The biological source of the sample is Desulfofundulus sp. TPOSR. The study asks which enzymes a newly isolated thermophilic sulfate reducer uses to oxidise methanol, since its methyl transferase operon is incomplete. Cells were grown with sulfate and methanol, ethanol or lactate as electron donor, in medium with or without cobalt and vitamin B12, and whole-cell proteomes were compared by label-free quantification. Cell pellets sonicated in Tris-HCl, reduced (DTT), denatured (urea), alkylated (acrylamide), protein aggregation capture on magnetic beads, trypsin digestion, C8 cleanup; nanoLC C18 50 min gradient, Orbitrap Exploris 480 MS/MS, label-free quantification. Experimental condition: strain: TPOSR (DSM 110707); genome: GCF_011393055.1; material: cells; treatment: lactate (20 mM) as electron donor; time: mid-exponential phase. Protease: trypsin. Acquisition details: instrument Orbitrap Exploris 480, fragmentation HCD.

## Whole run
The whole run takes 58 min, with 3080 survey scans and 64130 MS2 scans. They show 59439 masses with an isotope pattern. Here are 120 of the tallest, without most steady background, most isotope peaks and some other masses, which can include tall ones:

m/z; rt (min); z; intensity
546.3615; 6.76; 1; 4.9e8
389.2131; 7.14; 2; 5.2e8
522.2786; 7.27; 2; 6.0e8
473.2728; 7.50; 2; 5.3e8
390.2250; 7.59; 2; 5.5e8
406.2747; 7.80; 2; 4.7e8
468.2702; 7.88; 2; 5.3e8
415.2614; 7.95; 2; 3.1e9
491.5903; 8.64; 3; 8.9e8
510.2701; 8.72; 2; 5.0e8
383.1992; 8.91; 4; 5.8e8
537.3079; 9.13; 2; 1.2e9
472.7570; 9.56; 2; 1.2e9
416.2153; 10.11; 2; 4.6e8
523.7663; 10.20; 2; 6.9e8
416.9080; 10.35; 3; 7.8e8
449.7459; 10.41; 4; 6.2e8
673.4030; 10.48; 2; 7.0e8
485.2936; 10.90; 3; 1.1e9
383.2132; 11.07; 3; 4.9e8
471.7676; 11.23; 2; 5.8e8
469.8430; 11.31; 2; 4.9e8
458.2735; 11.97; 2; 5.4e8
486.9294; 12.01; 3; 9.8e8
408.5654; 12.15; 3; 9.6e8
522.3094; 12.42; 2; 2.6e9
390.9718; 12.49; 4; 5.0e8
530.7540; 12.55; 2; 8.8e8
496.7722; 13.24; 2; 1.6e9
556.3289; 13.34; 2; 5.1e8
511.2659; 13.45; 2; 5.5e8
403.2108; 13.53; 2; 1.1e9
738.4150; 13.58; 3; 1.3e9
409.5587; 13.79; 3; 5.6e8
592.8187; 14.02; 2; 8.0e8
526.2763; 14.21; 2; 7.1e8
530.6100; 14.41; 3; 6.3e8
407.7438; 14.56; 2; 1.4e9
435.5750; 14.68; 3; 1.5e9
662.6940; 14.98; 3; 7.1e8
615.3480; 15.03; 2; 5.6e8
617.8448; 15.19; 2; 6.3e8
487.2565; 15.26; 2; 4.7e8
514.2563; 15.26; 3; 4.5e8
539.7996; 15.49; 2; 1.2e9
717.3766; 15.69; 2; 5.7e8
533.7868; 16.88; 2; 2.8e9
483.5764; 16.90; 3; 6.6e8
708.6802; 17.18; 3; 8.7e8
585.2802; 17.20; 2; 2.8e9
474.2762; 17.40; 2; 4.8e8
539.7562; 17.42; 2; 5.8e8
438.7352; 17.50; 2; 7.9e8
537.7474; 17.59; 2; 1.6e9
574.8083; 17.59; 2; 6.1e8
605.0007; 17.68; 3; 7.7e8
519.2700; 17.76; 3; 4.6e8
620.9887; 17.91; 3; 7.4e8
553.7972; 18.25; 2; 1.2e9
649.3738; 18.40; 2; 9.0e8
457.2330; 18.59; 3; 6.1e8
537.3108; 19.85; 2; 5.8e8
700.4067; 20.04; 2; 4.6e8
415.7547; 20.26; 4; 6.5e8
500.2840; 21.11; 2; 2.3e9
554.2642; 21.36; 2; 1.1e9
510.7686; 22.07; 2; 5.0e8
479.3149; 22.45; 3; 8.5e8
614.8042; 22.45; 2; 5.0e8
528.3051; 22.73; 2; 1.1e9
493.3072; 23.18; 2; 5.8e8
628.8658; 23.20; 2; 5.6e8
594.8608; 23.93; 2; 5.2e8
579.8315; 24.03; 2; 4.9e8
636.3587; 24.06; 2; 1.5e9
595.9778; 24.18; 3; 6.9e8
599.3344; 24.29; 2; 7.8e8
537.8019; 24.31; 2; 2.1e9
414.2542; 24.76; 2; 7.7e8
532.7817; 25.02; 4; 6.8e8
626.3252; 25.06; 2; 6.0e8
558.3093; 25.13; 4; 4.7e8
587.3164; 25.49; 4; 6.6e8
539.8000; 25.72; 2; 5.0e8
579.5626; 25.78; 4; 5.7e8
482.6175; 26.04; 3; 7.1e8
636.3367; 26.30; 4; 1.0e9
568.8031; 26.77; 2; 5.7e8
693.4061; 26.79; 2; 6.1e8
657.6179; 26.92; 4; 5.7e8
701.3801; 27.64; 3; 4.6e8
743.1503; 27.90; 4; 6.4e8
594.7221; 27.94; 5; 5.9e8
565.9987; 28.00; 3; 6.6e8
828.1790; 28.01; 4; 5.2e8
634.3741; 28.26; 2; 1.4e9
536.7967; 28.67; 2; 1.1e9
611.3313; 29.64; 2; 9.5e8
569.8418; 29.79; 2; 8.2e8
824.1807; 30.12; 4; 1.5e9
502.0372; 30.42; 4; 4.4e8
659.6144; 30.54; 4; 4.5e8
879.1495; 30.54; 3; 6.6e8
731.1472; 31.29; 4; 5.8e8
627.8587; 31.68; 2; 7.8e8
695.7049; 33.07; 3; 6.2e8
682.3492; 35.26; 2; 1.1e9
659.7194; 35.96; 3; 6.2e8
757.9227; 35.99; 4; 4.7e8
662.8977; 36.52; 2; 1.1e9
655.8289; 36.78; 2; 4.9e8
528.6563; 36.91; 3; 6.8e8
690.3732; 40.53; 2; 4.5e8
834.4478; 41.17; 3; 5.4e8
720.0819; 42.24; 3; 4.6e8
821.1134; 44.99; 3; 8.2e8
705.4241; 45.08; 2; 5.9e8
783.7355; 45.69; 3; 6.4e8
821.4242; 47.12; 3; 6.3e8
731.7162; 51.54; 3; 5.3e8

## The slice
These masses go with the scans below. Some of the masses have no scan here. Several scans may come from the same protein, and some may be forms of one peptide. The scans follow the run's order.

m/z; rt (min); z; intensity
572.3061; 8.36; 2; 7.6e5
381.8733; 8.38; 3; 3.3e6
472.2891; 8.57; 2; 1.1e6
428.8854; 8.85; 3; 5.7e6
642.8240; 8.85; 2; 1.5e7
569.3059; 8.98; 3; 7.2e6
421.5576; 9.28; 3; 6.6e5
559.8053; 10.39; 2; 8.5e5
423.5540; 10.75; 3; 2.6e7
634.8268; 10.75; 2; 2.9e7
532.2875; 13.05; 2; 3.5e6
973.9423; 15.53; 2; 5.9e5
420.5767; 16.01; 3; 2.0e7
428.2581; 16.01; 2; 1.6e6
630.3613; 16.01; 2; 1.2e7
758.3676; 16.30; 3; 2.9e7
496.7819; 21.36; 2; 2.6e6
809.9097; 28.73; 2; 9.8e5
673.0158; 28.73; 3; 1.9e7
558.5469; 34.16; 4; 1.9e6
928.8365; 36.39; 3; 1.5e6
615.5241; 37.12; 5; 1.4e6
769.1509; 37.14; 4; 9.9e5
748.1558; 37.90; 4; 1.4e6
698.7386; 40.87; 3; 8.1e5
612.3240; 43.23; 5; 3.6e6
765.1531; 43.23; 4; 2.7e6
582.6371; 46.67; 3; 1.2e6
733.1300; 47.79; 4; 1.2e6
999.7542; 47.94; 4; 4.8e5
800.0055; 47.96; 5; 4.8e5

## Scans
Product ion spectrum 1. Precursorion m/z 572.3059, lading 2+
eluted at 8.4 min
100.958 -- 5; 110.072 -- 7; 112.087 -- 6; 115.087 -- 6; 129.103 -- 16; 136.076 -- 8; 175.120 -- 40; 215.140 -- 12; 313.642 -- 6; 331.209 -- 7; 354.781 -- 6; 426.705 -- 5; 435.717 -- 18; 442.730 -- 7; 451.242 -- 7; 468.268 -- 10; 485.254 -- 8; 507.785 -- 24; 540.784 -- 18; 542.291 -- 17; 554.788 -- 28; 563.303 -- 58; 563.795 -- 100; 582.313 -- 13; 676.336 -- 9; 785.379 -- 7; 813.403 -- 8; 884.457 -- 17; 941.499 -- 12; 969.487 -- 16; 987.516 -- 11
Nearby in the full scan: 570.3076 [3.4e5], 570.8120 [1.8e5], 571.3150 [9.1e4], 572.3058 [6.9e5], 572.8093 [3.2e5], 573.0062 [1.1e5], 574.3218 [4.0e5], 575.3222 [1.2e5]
Ions assigned:
110.072: Imm-H
112.087: Imm-R-NH3
136.076: Imm-Y
175.120: y1
215.140: a2
331.209: y3
426.705: b7-H2O^2
435.717: b7^2
442.730: y7-NH3^2
451.242: y7^2
468.268: y4
485.254: b8^2
507.785: y8^2
563.303: precursor-H2O^2
563.795: precursor-NH3^2
582.313: y5
676.336: b5
813.403: b6
884.457: y7-NH3
941.499: a8
969.487: b8
Candidate: ELYRNHGVR (95%)

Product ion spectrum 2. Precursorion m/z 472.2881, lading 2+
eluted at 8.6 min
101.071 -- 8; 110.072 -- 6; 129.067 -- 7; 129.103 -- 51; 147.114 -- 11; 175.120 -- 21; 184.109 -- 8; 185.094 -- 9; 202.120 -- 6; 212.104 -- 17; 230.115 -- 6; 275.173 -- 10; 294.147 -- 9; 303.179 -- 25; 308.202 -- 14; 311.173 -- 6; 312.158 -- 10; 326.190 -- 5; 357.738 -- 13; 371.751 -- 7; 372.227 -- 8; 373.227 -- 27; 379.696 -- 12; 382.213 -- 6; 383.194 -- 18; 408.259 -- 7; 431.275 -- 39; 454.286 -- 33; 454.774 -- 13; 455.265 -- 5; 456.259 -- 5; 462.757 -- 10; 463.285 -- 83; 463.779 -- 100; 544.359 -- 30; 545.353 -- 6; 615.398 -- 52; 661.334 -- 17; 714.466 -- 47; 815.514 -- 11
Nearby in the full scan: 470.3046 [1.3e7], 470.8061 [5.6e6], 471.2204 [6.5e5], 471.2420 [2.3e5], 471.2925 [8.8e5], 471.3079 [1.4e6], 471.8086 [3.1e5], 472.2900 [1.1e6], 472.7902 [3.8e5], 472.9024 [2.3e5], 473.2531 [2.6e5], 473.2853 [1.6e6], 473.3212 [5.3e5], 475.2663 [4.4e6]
Ions assigned:
101.071: a1
129.067: internal GA
175.120: y1
202.120: a2
212.104: b2-H2O
230.115: b2
303.179: y3
308.202: y6^2
311.173: b3-H2O
312.158: b3-NH3
357.738: y7^2
382.213: b4-H2O
383.194: b4-NH3
408.259: y8^2
431.275: y4
463.285: precursor-H2O^2
463.779: precursor-NH3^2
544.359: y5
615.398: y6
714.466: y7
815.514: y8
Candidate: QTVALKGAR (99%)

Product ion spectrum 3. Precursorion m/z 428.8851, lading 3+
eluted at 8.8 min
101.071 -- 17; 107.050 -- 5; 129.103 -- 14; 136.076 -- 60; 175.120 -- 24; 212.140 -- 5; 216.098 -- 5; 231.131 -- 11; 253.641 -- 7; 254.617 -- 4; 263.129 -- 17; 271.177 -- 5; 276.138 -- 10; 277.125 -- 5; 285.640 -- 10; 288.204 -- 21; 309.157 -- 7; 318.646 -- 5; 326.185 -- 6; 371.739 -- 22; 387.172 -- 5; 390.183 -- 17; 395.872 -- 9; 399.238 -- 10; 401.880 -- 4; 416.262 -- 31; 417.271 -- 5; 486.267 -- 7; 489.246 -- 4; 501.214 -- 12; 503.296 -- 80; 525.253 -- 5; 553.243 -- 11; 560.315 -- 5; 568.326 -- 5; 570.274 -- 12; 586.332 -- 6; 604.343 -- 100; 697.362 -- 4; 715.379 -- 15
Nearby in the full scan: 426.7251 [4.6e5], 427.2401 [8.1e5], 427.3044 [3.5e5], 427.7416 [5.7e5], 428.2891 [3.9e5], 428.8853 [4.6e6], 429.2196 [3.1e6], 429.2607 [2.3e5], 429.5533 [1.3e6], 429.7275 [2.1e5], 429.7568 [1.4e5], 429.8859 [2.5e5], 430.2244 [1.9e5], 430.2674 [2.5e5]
Ions assigned:
101.071: Imm-Q
136.076: Imm-Y
175.120: y1
212.140: b2-CH4SO
216.098: internal SQ
271.177: y2-NH3
276.138: b2
277.125: b4^2
288.204: y2
326.185: b3-CH4SO
390.183: b3
399.238: y3-NH3
416.262: y3
486.267: y4-NH3
489.246: b4-CH4SO
503.296: y4
525.253: a4
553.243: b4
586.332: y5-H2O
604.343: y5
715.379: y6-NH3
Candidate: M[Oxidation]KNYQTSQIR (99%)

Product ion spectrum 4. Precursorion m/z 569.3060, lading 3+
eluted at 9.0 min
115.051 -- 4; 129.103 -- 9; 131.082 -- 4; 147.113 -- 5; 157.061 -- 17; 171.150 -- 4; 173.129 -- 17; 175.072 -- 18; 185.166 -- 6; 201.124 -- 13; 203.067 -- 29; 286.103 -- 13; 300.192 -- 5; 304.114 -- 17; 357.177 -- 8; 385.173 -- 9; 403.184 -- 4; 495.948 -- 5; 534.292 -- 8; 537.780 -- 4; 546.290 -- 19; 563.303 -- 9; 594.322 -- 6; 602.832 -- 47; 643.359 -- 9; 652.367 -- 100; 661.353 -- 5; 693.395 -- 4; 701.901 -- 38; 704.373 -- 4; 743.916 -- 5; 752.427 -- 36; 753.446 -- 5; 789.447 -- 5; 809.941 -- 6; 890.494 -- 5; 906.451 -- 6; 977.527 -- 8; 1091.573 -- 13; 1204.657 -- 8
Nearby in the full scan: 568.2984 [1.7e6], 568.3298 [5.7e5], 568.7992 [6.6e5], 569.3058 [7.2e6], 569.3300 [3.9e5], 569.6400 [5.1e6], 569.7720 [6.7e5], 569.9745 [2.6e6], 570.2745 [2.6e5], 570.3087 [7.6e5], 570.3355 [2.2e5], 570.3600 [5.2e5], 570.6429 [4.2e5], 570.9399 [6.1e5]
Ions assigned:
129.103: y1-H2O
147.113: y1
173.129: internal TV-CO
175.072: a2
201.124: internal TV
203.067: b2
286.103: b3-H2O
300.192: internal TVV
304.114: b3
385.173: b4-H2O
403.184: b4
537.780: y9-NH3^2
546.290: y9^2
563.303: precursor-H2O^3
594.322: y10-NH3^2
602.832: y10^2
643.359: y11-H2O^2
652.367: y11^2
661.353: y5
701.901: y12^2
743.916: y13-NH3^2
752.427: y13^2
789.447: y6
809.941: y14^2
890.494: y7
977.527: y8
1091.573: y9
1204.657: y10
Candidate: SDTVVLNSTKEKQEK (99%)

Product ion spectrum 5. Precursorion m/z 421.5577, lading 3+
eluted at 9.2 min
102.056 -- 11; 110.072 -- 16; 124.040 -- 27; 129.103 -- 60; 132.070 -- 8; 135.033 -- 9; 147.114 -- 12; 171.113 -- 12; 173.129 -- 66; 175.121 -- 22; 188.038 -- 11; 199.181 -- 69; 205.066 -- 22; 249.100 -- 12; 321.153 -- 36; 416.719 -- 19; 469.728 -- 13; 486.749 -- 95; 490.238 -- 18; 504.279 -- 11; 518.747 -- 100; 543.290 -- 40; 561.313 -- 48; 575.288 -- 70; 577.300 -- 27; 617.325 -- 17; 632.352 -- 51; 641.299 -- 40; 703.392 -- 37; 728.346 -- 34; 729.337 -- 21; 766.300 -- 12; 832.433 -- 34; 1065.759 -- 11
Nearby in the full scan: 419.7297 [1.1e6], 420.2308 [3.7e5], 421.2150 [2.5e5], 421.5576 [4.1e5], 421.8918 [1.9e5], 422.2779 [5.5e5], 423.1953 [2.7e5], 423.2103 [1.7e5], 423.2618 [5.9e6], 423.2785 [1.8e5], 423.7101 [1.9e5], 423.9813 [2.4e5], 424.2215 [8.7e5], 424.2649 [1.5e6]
Ions assigned:
102.056: Imm-E
171.113: internal LG
175.121: y1
199.181: a2
205.066: internal GM[Oxidation]
416.719: y8^2
486.749: y10-CH4SO^2
490.238: y9^2
518.747: y10^2
543.290: y11-CH4SO^2
561.313: y5
575.288: y11^2
632.352: y6
703.392: y7
832.433: y8
Candidate: ILGM[Oxidation]EAAGKNSR (99%)

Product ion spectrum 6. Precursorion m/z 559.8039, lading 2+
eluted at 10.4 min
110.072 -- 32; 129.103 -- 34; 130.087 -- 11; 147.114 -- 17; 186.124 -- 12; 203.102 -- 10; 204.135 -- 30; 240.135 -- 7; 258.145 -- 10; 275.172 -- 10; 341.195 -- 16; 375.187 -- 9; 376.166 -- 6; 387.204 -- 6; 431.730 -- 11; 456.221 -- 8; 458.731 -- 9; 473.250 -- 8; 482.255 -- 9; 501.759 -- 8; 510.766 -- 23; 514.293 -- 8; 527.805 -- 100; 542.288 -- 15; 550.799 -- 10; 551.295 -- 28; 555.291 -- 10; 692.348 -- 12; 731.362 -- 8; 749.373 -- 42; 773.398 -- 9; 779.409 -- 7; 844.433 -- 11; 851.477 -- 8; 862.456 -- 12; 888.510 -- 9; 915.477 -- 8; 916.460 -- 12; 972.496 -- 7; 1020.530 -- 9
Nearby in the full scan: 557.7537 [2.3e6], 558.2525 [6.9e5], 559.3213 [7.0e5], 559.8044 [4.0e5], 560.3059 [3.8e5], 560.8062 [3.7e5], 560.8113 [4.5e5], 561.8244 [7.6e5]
Ions assigned:
129.103: y1-H2O
130.087: y1-NH3
147.114: y1
186.124: y2-H2O
204.135: y2
258.145: y3-NH3
275.172: y3
387.204: b7^2
527.805: precursor-CH4SO^2
550.799: precursor-H2O^2
551.295: precursor-NH3^2
773.398: b7
844.433: b8
851.477: b9-CH4SO
915.477: b9
972.496: b10
Candidate: GRILGM[Oxidation]EAAGK (90%)

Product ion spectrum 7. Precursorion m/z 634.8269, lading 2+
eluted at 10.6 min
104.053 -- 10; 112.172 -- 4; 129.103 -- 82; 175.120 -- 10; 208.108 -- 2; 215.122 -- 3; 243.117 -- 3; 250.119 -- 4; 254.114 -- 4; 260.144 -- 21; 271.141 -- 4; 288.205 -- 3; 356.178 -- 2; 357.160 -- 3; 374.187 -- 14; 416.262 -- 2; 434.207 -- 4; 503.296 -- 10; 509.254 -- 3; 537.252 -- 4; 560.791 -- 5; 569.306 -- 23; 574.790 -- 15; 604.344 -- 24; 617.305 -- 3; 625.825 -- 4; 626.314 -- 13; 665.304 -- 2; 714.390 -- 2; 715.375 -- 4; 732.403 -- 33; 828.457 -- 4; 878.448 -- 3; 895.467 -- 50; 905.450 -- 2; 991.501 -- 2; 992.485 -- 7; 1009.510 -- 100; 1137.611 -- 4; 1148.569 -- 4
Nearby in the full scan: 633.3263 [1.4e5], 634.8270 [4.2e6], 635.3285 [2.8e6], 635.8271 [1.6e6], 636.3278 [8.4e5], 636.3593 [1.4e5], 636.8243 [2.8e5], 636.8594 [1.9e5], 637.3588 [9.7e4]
Relative to scan 3, this peptide measures about 15.99 Da lighter. The peaks in common include that scan's y1, y2, y3, y4 and y5. Moved by the same mass: that scan's b2 to 260.144, b3 to 374.187, b4 to 537.252.
Ions assigned:
104.053: Imm-M
175.120: y1
243.117: b2-NH3
260.144: b2
288.205: y2
356.178: b3-H2O
357.160: b3-NH3
374.187: b3
416.262: y3
503.296: y4
509.254: a4
537.252: b4
560.791: y9-NH3^2
569.306: y9^2
604.344: y5
625.825: precursor-H2O^2
626.314: precursor-NH3^2
665.304: b5
714.390: y6-H2O
715.375: y6-NH3
732.403: y6
878.448: y7-NH3
895.467: y7
991.501: y8-H2O
992.485: y8-NH3
1009.510: y8
1137.611: y9
Candidate: MKNYQTSQIR (99%)

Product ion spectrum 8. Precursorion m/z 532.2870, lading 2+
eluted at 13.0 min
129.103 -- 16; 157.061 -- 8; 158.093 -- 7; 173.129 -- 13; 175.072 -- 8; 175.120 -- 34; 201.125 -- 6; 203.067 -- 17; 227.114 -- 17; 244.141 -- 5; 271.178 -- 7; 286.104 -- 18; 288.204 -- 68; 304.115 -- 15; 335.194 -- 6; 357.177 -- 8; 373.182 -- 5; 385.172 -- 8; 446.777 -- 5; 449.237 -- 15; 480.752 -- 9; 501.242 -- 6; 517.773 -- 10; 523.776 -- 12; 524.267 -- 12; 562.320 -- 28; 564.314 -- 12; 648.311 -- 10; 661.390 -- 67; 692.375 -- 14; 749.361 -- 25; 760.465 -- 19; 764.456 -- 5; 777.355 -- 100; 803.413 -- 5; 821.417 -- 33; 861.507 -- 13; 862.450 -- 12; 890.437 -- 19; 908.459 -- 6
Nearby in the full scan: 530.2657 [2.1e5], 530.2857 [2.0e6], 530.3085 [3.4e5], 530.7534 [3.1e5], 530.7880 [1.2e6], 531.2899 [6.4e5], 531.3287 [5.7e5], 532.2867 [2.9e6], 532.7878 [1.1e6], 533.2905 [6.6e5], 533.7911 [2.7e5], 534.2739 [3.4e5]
Relative to scan 4, this peptide measures about 642.34 Da lighter. Recurring here: that scan's b2 and b3. Shifted by that mass: scan 4's y8 to 335.194 (y3 here), y9 to 449.237 (y4 here), y10 to 562.320 (y5 here).
Ions assigned:
129.103: y1-H2O
175.072: a2
203.067: b2
286.104: b3-H2O
304.115: b3
335.194: y3
385.172: b4-H2O
449.237: y4
523.776: precursor-NH3^2
562.320: y5
661.390: y6
760.465: y7
861.507: y8
Candidate: SDTVVLNSTK (99%)

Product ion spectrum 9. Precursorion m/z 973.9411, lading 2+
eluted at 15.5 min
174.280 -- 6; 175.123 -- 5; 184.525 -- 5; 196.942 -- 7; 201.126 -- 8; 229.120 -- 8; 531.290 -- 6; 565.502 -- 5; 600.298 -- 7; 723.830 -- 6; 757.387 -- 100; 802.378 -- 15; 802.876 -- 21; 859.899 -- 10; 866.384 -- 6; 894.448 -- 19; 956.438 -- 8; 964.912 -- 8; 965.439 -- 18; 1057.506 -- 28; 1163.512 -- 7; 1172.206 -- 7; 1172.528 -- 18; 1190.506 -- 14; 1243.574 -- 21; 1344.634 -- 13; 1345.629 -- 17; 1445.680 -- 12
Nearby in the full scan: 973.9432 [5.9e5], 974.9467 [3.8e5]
Ions assigned:
175.123: y1
201.126: a2
229.120: b2
531.290: y4
757.387: y6
802.378: y14^2
802.876: y14^2+i
859.899: y15^2
894.448: y7
965.439: precursor-NH3^2
1057.506: y8
1172.528: y9
1190.506: b11
1243.574: y10
1344.634: y11
1345.629: y11+i
1445.680: y12
Candidate: VEDGTTTADYHPEEINR (99%)

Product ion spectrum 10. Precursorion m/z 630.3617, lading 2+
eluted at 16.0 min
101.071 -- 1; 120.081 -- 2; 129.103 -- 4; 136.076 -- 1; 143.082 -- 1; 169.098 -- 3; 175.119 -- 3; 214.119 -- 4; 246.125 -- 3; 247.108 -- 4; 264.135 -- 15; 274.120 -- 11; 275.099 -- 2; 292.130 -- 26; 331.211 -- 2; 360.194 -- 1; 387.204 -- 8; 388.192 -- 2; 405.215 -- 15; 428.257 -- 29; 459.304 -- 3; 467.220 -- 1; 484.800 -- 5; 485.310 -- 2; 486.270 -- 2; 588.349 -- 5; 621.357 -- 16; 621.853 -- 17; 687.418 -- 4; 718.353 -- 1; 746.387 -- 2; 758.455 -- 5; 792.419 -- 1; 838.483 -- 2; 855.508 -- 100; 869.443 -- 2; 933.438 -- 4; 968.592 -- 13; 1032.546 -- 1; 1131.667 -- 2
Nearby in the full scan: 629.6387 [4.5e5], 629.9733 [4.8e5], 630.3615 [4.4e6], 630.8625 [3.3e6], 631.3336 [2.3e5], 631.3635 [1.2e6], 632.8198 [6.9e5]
Ions assigned:
101.071: a1
136.076: Imm-Y
169.098: internal PA
175.119: y1
264.135: a2
274.120: b2-H2O
292.130: b2
331.211: y3
387.204: b3-H2O
388.192: b3-NH3
405.215: b3
428.257: y8^2
459.304: y4
484.800: y9^2
588.349: y5
621.357: precursor-H2O^2
621.853: precursor-NH3^2
687.418: y6
758.455: y7
838.483: y8-NH3
855.508: y8
968.592: y9
Candidate: QYIPAVEKGVR (99%)

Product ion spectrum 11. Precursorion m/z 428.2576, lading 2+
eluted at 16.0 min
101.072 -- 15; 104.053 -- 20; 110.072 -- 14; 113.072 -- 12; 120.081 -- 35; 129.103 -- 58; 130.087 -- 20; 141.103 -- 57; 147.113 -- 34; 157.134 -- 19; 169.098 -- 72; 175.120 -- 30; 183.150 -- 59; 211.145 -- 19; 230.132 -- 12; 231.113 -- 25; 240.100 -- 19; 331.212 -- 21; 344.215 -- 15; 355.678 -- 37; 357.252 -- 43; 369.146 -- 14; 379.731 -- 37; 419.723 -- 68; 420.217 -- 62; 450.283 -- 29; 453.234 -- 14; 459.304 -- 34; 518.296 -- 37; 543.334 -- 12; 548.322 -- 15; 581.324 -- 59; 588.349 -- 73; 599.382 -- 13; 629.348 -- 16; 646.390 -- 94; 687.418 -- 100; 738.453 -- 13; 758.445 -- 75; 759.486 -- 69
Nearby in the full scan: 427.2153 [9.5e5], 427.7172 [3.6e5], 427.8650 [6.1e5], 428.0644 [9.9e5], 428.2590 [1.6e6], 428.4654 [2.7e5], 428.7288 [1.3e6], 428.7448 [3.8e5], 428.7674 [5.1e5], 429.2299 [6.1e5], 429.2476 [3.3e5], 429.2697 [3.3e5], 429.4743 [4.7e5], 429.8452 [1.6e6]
Relative to scan 10, the neutral mass is about 404.21 Da lighter. The two peak together, so the shorter may have broken off the longer in the ion source. Shared peaks include scan 10's y1, y3, y4, y5 and y6.
Ions assigned:
141.103: a2
169.098: b2
175.120: y1
331.212: y3
344.215: y6^2
379.731: y7^2
459.304: y4
588.349: y5
687.418: y6
Candidate: PAVEKGVR (99%)

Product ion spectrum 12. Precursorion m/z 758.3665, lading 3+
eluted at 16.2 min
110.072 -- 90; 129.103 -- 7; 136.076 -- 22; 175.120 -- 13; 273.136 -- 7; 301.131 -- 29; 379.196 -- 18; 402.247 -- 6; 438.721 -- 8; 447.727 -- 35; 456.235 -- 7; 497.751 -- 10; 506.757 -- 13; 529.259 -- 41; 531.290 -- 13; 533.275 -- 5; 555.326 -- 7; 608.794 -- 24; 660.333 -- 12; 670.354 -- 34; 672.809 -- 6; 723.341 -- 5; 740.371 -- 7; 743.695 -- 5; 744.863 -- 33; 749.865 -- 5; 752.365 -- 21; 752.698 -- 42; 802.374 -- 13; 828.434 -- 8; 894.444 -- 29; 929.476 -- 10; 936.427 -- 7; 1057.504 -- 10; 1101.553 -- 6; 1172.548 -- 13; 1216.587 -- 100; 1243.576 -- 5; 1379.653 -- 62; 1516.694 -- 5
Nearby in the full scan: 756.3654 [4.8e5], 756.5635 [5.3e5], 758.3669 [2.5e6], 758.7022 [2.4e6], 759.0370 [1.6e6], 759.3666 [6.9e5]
Against scan 9, this peptide measures about 326.21 Da heavier. Shared peaks include that scan's y1, y4, y7, y8, y9, y10 and y14^2. Shifted by that mass: that scan's b2 to 555.326 (b5 here), b11 to 1516.694 (b14 here).
Ions assigned:
110.072: Imm-H
136.076: Imm-Y
175.120: y1
273.136: internal YH-CO
301.131: internal YH
379.196: y6^2
402.247: y3
438.721: y7-H2O^2
447.727: y7^2
456.235: b9-H2O^2
506.757: b10-H2O^2
529.259: y8^2
531.290: y4
555.326: b5
608.794: b12^2
660.333: y5
670.354: b6
672.809: y11^2
723.341: y12^2
752.365: precursor-H2O^3
752.698: precursor-NH3^3
802.374: y14^2
828.434: b8
894.444: y7
929.476: b9
936.427: b17^2
1057.504: y8
1101.553: b11
1172.548: y9
1216.587: b12
1243.576: y10
1379.653: b13
1516.694: b14
Candidate: LGRVEDGTTTADYHPEEINR (99%)

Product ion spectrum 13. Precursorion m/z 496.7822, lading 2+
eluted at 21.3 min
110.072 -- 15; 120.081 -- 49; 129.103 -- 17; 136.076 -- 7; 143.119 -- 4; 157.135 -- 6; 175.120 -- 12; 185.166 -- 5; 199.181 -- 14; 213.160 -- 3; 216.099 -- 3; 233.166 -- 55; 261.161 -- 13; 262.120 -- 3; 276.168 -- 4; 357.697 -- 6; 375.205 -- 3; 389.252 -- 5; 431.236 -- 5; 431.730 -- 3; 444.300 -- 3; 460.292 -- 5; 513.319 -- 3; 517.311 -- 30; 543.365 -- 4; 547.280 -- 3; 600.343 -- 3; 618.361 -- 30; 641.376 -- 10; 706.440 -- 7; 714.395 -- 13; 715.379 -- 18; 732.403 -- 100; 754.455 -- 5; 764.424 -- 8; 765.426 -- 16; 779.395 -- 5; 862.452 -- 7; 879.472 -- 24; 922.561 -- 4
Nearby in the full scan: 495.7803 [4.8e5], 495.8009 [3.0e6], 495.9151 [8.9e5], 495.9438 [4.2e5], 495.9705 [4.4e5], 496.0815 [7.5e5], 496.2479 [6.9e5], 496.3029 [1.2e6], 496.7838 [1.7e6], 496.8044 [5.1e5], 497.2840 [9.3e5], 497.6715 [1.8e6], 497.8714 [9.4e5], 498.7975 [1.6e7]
Ions assigned:
120.081: Imm-F
175.120: y1
216.099: internal NT
233.166: a2
261.161: b2
262.120: internal FN
276.168: y2
357.697: y7-H2O^2
375.205: b3
389.252: y3
431.236: y8-H2O^2
431.730: y8-NH3^2
460.292: y4
517.311: y5
600.343: y6-H2O
618.361: y6
714.395: y7-H2O
715.379: y7-NH3
732.403: y7
862.452: y8-NH3
879.472: y8
Candidate: LFNTGAITR (99%)

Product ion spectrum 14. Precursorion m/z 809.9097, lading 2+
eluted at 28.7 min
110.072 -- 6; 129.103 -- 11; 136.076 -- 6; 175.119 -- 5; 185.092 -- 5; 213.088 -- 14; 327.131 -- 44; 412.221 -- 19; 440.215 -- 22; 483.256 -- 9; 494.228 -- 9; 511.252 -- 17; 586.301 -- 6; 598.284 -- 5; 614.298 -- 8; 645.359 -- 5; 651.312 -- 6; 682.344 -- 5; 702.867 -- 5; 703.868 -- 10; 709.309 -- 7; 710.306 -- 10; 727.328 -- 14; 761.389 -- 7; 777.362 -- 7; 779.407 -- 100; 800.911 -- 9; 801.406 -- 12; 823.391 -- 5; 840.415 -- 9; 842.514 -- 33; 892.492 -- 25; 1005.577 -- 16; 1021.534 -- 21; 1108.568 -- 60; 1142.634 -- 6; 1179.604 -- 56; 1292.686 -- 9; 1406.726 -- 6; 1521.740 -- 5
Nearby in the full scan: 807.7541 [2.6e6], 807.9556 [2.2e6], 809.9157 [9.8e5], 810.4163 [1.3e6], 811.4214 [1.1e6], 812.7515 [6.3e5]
Ions assigned:
129.103: y1-H2O
136.076: Imm-Y
185.092: a2
213.088: b2
327.131: b3
412.221: a4
440.215: b4
483.256: a5
494.228: b5-NH3
511.252: b5
598.284: b6
703.868: y12^2
710.306: b7-NH3
727.328: b7
761.389: y13^2
779.407: y6
800.911: precursor-H2O^2
801.406: precursor-H2O^2+i
823.391: b8-NH3
840.415: b8
892.492: y7
1021.534: y8
1108.568: y9
1179.604: y10
1292.686: y11
1406.726: y12
Candidate: PDNLASEIPSYREK (99%)

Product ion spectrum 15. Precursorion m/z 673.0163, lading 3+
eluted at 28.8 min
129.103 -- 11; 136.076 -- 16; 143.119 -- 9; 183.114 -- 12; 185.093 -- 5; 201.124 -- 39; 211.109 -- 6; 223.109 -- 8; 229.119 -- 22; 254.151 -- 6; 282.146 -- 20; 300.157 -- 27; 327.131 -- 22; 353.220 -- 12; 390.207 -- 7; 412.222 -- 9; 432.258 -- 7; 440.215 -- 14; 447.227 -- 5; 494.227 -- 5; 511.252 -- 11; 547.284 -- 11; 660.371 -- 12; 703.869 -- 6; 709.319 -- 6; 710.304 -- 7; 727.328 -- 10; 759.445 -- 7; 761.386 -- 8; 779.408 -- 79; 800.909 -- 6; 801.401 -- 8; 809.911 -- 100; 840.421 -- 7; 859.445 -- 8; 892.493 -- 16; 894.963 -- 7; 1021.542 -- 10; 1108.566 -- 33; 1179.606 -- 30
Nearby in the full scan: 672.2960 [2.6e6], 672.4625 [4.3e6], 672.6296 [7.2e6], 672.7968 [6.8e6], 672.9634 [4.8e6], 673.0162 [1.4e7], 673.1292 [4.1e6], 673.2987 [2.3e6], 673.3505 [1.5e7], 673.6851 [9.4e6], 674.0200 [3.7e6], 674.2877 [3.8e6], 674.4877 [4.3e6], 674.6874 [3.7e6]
Against scan 14, this peptide measures about 398.22 Da heavier. Recurring here: scan 14's y6, y7, y8, y9, y10, y12^2 and y13^2.
Ions assigned:
129.103: y1-H2O
136.076: Imm-Y
185.093: internal PS
201.124: a2
211.109: b2-H2O
229.119: b2
282.146: b3-H2O
300.157: b3
327.131: internal PDN
390.207: y6^2
432.258: y3
440.215: internal PDNL
511.252: internal PDNLA
703.869: y12^2
761.386: y13^2
779.408: y6
800.909: y14-H2O^2
801.401: y14-NH3^2
809.911: y14^2
859.445: y15^2
892.493: y7
894.963: y16^2
1021.542: y8
1108.566: y9
1179.606: y10
Candidate: EVAVPDNLASEIPSYREK (99%)

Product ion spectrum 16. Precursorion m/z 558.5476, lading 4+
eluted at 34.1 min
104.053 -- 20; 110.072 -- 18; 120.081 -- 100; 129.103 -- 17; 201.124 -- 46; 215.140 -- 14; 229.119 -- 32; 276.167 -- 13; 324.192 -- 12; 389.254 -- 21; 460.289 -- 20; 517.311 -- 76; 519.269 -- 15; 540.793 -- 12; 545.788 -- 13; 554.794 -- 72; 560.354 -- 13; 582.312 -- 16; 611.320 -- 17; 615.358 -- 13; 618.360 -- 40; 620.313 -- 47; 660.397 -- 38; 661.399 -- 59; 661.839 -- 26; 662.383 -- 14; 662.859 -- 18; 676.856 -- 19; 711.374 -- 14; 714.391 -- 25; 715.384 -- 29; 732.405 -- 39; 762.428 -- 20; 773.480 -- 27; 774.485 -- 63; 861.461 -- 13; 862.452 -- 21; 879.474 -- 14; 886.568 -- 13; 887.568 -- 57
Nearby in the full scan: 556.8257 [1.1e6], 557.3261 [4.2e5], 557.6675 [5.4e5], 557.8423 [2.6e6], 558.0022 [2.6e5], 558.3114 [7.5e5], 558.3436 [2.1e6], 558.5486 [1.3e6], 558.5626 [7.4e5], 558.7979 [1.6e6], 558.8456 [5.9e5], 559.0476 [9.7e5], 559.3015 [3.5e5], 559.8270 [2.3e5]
Against scan 13, the neutral mass is about 1238.61 Da heavier. The peaks in common include that scan's y2, y3, y4, y5, y6, y7 and y8.
Ions assigned:
104.053: Imm-M
110.072: Imm-H
120.081: Imm-F
201.124: internal SL
215.140: internal IT
229.119: internal VE
276.167: y2
389.254: y3
460.289: y4
517.311: y5
519.269: b11^2
545.788: b12-H2O^2
554.794: b12^2
618.360: y6
620.313: b13^2
676.856: b14^2
714.391: y7-H2O
715.384: y7-NH3
732.405: y7
861.461: y8-H2O
862.452: y16^2
879.474: y8
Candidate: HGGAGKTSLVEAMLFNTGAITR (99%)

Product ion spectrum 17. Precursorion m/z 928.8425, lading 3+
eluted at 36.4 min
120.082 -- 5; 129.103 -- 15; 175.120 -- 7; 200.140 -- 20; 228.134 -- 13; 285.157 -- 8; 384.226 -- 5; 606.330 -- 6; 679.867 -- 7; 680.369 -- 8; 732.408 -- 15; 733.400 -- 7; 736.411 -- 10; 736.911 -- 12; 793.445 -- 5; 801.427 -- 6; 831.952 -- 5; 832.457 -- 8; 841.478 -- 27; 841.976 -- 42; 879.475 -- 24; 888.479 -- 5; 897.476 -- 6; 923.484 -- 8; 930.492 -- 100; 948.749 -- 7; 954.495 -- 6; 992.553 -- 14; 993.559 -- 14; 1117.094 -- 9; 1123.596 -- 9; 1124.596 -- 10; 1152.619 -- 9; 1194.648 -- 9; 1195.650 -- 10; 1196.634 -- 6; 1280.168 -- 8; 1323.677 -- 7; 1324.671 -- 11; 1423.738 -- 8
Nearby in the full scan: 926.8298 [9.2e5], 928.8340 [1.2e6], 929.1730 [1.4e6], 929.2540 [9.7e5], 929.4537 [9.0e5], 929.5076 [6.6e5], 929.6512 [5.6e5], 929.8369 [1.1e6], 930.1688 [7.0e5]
Against scan 13, this peptide measures about 1791.96 Da heavier. The peaks in common include scan 13's y1, y7 and y8.
Ions assigned:
120.082: Imm-F
175.120: y1
200.140: a2
228.134: b2
285.157: b3
384.226: b4
732.408: y7
879.475: y8
992.553: y9
993.559: y9+i
1123.596: y10
1124.596: y10+i
1194.648: y11
1195.650: y11+i
1323.677: y12
1324.671: y12+i
Candidate: NIGVVAHGGAGKTSLVEAMLFNTGAITR (90%)

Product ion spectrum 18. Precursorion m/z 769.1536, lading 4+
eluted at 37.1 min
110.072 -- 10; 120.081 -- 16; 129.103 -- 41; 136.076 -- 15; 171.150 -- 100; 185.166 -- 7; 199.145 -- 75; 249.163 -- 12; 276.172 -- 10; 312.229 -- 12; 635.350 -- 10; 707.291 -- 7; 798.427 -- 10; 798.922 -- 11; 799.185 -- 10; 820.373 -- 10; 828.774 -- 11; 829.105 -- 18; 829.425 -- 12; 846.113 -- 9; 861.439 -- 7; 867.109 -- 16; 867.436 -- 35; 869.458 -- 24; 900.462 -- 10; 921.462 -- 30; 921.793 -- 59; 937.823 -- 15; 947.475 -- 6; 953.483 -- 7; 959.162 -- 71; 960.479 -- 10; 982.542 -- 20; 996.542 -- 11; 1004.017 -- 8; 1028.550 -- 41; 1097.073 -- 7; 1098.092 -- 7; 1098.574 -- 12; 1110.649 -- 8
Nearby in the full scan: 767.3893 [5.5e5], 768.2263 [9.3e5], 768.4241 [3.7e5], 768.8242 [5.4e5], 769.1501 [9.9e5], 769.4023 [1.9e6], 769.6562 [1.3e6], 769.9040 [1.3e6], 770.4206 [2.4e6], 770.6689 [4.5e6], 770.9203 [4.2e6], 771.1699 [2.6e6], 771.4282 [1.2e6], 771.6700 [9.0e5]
Ions assigned:
110.072: Imm-H
120.081: Imm-F
129.103: y1-H2O
136.076: Imm-Y
171.150: a2
199.145: b2
276.172: internal FK
312.229: b3
798.427: y7
828.774: y23^3
829.105: y23^3+i
867.109: y24^3
867.436: y24^3+i
869.458: y8
921.462: y25^3
921.793: y25^3+i
959.162: y26^3
982.542: y9
1028.550: y19^2
1097.073: y20^2
1110.649: y10
Candidate: VVLYDGSFHPVDSSELAFKIAASM[Oxidation]AFKK (90%)

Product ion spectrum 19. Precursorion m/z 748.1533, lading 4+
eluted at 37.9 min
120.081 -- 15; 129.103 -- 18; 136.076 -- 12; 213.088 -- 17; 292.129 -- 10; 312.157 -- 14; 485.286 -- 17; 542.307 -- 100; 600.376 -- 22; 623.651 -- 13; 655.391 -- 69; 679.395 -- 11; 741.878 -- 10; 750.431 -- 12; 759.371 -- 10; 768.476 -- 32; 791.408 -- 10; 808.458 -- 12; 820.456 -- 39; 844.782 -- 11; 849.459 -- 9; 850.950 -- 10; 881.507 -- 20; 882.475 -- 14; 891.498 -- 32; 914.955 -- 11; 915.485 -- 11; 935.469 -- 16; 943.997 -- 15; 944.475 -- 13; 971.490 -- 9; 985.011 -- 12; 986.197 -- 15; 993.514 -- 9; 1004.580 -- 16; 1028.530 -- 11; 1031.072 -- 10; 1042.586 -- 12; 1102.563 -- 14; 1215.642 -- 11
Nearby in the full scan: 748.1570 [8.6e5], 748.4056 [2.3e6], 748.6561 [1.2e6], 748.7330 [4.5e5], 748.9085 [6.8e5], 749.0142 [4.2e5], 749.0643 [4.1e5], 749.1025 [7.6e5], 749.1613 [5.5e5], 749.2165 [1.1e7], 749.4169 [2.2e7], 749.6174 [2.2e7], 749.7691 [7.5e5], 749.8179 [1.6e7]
Ions assigned:
129.103: y1-H2O
136.076: Imm-Y
292.129: b2
600.376: y6
820.456: y8
850.950: b15^2
891.498: y9
915.485: b26^3
935.469: b17-NH3^2
943.997: y18-H2O^2
944.475: y18-NH3^2
985.011: b18-NH3^2
993.514: b18^2
1004.580: y10
Candidate: QYIPAVEKGVREAMQEGVLAGYPVTGVK (90%)
Probably co-isolated: LRPVDFTSEGIFMAGLAHGPK, charge 3, m/z 748.40; its peaks: y7 679.395, y8 750.431, b10 1102.563, b11 1215.642

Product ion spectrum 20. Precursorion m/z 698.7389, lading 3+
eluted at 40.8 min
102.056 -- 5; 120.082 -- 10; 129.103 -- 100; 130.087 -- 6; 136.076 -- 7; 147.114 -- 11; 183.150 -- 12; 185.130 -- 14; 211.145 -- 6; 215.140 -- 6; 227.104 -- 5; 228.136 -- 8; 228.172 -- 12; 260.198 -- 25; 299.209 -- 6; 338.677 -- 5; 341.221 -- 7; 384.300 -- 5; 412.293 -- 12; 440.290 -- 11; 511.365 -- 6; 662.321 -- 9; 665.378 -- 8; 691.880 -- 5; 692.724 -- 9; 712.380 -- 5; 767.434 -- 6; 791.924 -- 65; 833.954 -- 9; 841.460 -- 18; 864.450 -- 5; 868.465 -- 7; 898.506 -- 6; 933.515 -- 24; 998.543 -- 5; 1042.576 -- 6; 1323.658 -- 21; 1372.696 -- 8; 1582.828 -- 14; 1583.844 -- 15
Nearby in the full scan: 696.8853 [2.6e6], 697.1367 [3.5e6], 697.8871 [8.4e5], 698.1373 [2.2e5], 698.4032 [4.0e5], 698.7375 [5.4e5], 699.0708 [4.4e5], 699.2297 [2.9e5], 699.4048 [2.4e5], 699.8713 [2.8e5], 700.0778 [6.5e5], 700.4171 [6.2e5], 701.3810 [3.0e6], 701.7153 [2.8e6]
Ions assigned:
102.056: Imm-E
129.103: y1-H2O
130.087: y1-NH3
136.076: Imm-Y
147.114: y1
185.130: internal AL
211.145: b2-NH3
228.172: b2
260.198: y2
299.209: b3
384.300: a4
412.293: b4
511.365: b5
665.378: y17^3
692.724: precursor-NH3^3
791.924: y13^2
841.460: y14^2
933.515: y16^2
1372.696: y11
1582.828: y13
1583.844: y13+i
Candidate: VKALVPLAEMYRYAIDLK selected as M+1 (90%)

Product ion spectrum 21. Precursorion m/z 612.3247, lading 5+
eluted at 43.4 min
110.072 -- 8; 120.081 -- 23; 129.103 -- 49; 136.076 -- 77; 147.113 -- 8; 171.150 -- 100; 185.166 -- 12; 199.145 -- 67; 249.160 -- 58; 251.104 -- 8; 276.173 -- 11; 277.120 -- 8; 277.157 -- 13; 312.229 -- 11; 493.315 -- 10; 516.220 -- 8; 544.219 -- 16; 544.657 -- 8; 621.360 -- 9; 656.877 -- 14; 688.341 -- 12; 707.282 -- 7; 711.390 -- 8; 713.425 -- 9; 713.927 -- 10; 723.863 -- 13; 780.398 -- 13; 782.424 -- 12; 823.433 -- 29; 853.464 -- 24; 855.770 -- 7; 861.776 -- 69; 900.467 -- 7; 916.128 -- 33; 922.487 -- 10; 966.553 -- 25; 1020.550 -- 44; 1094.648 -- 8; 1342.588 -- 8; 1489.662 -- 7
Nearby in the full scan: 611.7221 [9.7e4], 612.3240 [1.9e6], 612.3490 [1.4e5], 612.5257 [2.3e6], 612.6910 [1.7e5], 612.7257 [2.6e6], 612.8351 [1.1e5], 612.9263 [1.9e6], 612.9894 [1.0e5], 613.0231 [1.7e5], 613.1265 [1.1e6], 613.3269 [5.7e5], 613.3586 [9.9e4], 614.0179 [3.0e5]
Relative to scan 18, this peptide measures about 16.00 Da lighter. The peaks in common include that scan's b2 and b3. Shifted by that mass, divided by the ion's charge: that scan's y7 to 782.424, y8 to 853.464, y9 to 966.553, y10 to 1094.648, y19^2 to 1020.550.
Ions assigned:
110.072: Imm-H
120.081: Imm-F
129.103: y1-H2O
136.076: Imm-Y
147.113: y1
171.150: a2
199.145: b2
249.160: internal LY-CO
276.173: internal FK
277.157: internal LY
312.229: b3
493.315: y4
621.360: y11^2
656.877: y12^2
711.390: y6
713.425: y13^2
713.927: y13^2+i
782.424: y7
823.433: y23^3
853.464: y8
855.770: b24^3
861.776: y24^3
916.128: y25^3
922.487: y17^2
966.553: y9
1020.550: y19^2
1094.648: y10
Candidate: VVLYDGSFHPVDSSELAFKIAASMAFKK (99%)

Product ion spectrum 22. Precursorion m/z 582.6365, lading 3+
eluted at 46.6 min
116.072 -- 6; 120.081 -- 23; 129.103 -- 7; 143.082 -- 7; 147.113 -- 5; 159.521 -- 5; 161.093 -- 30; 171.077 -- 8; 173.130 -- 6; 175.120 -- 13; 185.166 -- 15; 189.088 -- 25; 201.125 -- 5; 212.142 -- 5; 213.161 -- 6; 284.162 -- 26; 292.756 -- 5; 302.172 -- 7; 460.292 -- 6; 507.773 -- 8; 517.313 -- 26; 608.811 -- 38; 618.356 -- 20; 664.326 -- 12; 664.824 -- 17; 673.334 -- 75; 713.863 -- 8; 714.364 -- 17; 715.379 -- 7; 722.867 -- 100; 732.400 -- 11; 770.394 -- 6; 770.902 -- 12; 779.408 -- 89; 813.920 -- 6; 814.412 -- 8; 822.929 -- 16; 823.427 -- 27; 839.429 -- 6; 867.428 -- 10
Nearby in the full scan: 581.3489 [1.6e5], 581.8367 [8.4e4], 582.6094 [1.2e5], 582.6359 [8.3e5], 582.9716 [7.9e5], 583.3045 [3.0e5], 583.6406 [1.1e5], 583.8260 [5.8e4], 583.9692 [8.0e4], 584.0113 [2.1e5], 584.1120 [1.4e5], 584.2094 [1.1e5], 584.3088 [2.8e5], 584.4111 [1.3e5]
Ions assigned: no ion series assigned
Candidate: unassigned

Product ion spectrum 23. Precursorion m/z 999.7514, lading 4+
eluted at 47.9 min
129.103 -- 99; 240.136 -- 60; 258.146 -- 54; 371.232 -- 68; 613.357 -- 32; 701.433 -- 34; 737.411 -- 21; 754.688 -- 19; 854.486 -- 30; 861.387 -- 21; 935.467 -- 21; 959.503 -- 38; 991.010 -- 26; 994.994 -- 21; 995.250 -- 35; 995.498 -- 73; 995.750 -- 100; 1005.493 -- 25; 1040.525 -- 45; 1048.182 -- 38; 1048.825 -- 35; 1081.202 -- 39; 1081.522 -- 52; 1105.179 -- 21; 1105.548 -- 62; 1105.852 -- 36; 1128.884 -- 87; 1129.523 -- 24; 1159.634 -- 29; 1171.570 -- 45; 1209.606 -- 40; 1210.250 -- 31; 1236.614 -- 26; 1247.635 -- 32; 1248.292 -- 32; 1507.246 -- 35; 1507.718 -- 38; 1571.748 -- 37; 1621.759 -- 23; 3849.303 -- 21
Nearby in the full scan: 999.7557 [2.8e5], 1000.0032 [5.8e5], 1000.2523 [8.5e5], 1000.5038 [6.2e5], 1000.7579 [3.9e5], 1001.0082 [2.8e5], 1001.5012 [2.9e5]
Ions assigned:
129.103: y1-H2O
240.136: b2-H2O
258.146: b2
371.232: b3
613.357: b5
701.433: y6
737.411: b7-H2O
854.486: b8
935.467: y33^4
995.250: precursor-H2O^4
995.498: precursor-NH3^4
995.750: precursor-NH3^4+i
1040.525: y18^2
1048.182: y27^3
1081.202: y28^3
1159.634: y10
1171.570: y31^3
1507.246: y26^2
1571.748: y27^2
Candidate: EKLIEAAVEADDELMMKYLEGEELSSEEIKQGLQK (90%)

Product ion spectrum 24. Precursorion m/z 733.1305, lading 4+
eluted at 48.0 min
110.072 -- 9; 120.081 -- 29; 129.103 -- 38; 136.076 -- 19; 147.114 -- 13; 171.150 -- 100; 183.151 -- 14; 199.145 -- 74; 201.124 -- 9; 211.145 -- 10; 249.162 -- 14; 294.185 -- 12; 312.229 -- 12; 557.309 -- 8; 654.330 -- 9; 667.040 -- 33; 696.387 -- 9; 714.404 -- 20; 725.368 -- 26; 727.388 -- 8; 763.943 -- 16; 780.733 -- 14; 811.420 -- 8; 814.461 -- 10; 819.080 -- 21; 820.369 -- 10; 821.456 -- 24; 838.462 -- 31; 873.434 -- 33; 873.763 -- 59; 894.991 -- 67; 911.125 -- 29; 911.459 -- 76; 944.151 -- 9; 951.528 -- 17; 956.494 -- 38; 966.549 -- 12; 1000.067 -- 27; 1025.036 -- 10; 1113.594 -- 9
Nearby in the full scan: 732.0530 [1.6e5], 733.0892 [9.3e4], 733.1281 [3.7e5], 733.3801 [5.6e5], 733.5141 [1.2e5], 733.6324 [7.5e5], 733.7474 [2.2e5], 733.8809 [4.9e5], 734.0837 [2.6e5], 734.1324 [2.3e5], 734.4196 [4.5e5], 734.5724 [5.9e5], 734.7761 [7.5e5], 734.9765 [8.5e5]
Against scan 21, this peptide measures about 128.09 Da lighter. Shared peaks include scan 21's b2, b3 and y1. Moved by the same mass, divided by the ion's charge: scan 21's y7 to 654.330 (y6 here), y8 to 725.368 (y7 here), y9 to 838.462 (y8 here), y10 to 966.549 (y9 here), y11^2 to 557.309 (y10^2 here).
Ions assigned:
110.072: Imm-H
120.081: Imm-F
129.103: y1-H2O
136.076: Imm-Y
147.114: y1
171.150: a2
199.145: b2
294.185: y2
312.229: b3
557.309: y10^2
654.330: y6
725.368: y7
780.733: y22^3
819.080: y23^3
838.462: y8
873.434: b16^2
911.125: y25^3
911.459: y25^3+i
944.151: y26^3
956.494: y18^2
966.549: y9
1025.036: y19^2
Candidate: VVLYDGSFHPVDSSELAFKIAASMAFK (99%)

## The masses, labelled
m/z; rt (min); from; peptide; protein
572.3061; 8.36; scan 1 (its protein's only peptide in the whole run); ELYRNHGVR; Endonuclease, Uma2 family (Restriction endonuclease fold) (A0A1M6MG36) (rests on one peptide)
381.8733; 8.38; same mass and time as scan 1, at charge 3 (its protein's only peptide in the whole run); ELYRNHGVR; Endonuclease, Uma2 family (Restriction endonuclease fold) (A0A1M6MG36) (rests on one peptide)
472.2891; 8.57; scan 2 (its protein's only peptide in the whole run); QTVALKGAR; CoA-substrate-specific enzyme activase, putative (A0A1M6J059) (rests on one peptide)
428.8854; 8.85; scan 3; M[Oxidation]KNYQTSQIR; Elongation factor G (A0A1M6DGA6)
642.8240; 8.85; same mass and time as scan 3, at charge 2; M[Oxidation]KNYQTSQIR; Elongation factor G (A0A1M6DGA6)
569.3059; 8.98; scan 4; SDTVVLNSTKEKQEK; Elongation factor G (A0A1M6DGA6)
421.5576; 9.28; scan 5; ILGM[Oxidation]EAAGKNSR; Elongation factor G (A0A1M6DGA6)
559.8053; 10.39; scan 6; GRILGM[Oxidation]EAAGK; Elongation factor G (A0A1M6DGA6)
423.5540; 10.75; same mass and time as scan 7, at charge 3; MKNYQTSQIR; Elongation factor G (A0A1M6DGA6)
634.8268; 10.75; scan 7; MKNYQTSQIR; Elongation factor G (A0A1M6DGA6)
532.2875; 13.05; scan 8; SDTVVLNSTK; Elongation factor G (A0A1M6DGA6)
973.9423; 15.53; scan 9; VEDGTTTADYHPEEINR; Elongation factor G (A0A1M6DGA6)
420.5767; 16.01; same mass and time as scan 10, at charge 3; QYIPAVEKGVR; Elongation factor G (A0A1M6DGA6)
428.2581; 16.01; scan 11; PAVEKGVR; Elongation factor G (A0A1M6DGA6)
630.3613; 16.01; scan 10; QYIPAVEKGVR; Elongation factor G (A0A1M6DGA6)
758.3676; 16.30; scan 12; LGRVEDGTTTADYHPEEINR; Elongation factor G (A0A1M6DGA6)
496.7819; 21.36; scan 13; LFNTGAITR; Elongation factor G (A0A1M6DGA6)
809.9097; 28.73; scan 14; PDNLASEIPSYREK; Elongation factor G (A0A1M6DGA6)
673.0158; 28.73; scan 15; EVAVPDNLASEIPSYREK; Elongation factor G (A0A1M6DGA6)
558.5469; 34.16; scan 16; HGGAGKTSLVEAMLFNTGAITR; Elongation factor G (A0A1M6DGA6)
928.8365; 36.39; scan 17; NIGVVAHGGAGKTSLVEAMLFNTGAITR; Elongation factor G (A0A1M6DGA6)
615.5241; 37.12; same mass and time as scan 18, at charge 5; VVLYDGSFHPVDSSELAFKIAASM[Oxidation]AFKK; Elongation factor G (A0A1M6DGA6)
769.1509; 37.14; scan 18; VVLYDGSFHPVDSSELAFKIAASM[Oxidation]AFKK; Elongation factor G (A0A1M6DGA6)
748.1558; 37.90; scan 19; QYIPAVEKGVREAMQEGVLAGYPVTGVK; Elongation factor G (A0A1M6DGA6)
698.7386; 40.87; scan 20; VKALVPLAEMYRYAIDLK selected as M+1; Elongation factor G (A0A1M6DGA6)
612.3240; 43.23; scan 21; VVLYDGSFHPVDSSELAFKIAASMAFKK; Elongation factor G (A0A1M6DGA6)
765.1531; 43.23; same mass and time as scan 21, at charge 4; VVLYDGSFHPVDSSELAFKIAASMAFKK; Elongation factor G (A0A1M6DGA6)
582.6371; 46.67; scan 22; unassigned; -
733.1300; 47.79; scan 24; VVLYDGSFHPVDSSELAFKIAASMAFK; Elongation factor G (A0A1M6DGA6)
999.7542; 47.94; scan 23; EKLIEAAVEADDELMMKYLEGEELSSEEIKQGLQK; Elongation factor G (A0A1M6DGA6)
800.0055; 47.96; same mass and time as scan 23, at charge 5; EKLIEAAVEADDELMMKYLEGEELSSEEIKQGLQK; Elongation factor G (A0A1M6DGA6)

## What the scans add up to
- Scans 3, 4, 5, 6, 7, 8, 9, 10, 11, 12, 13, 14, 15, 16, 17, 18, 19, 20, 21, 23 and 24: 19 peptides of Elongation factor G (SAMN02745219_00901, A0A1M6DGA6, Desulfofundulus thermosubterraneus). These scans cover residues 1-58, 192-242, 313-327, 511-566 and 603-634 of its 673 residues.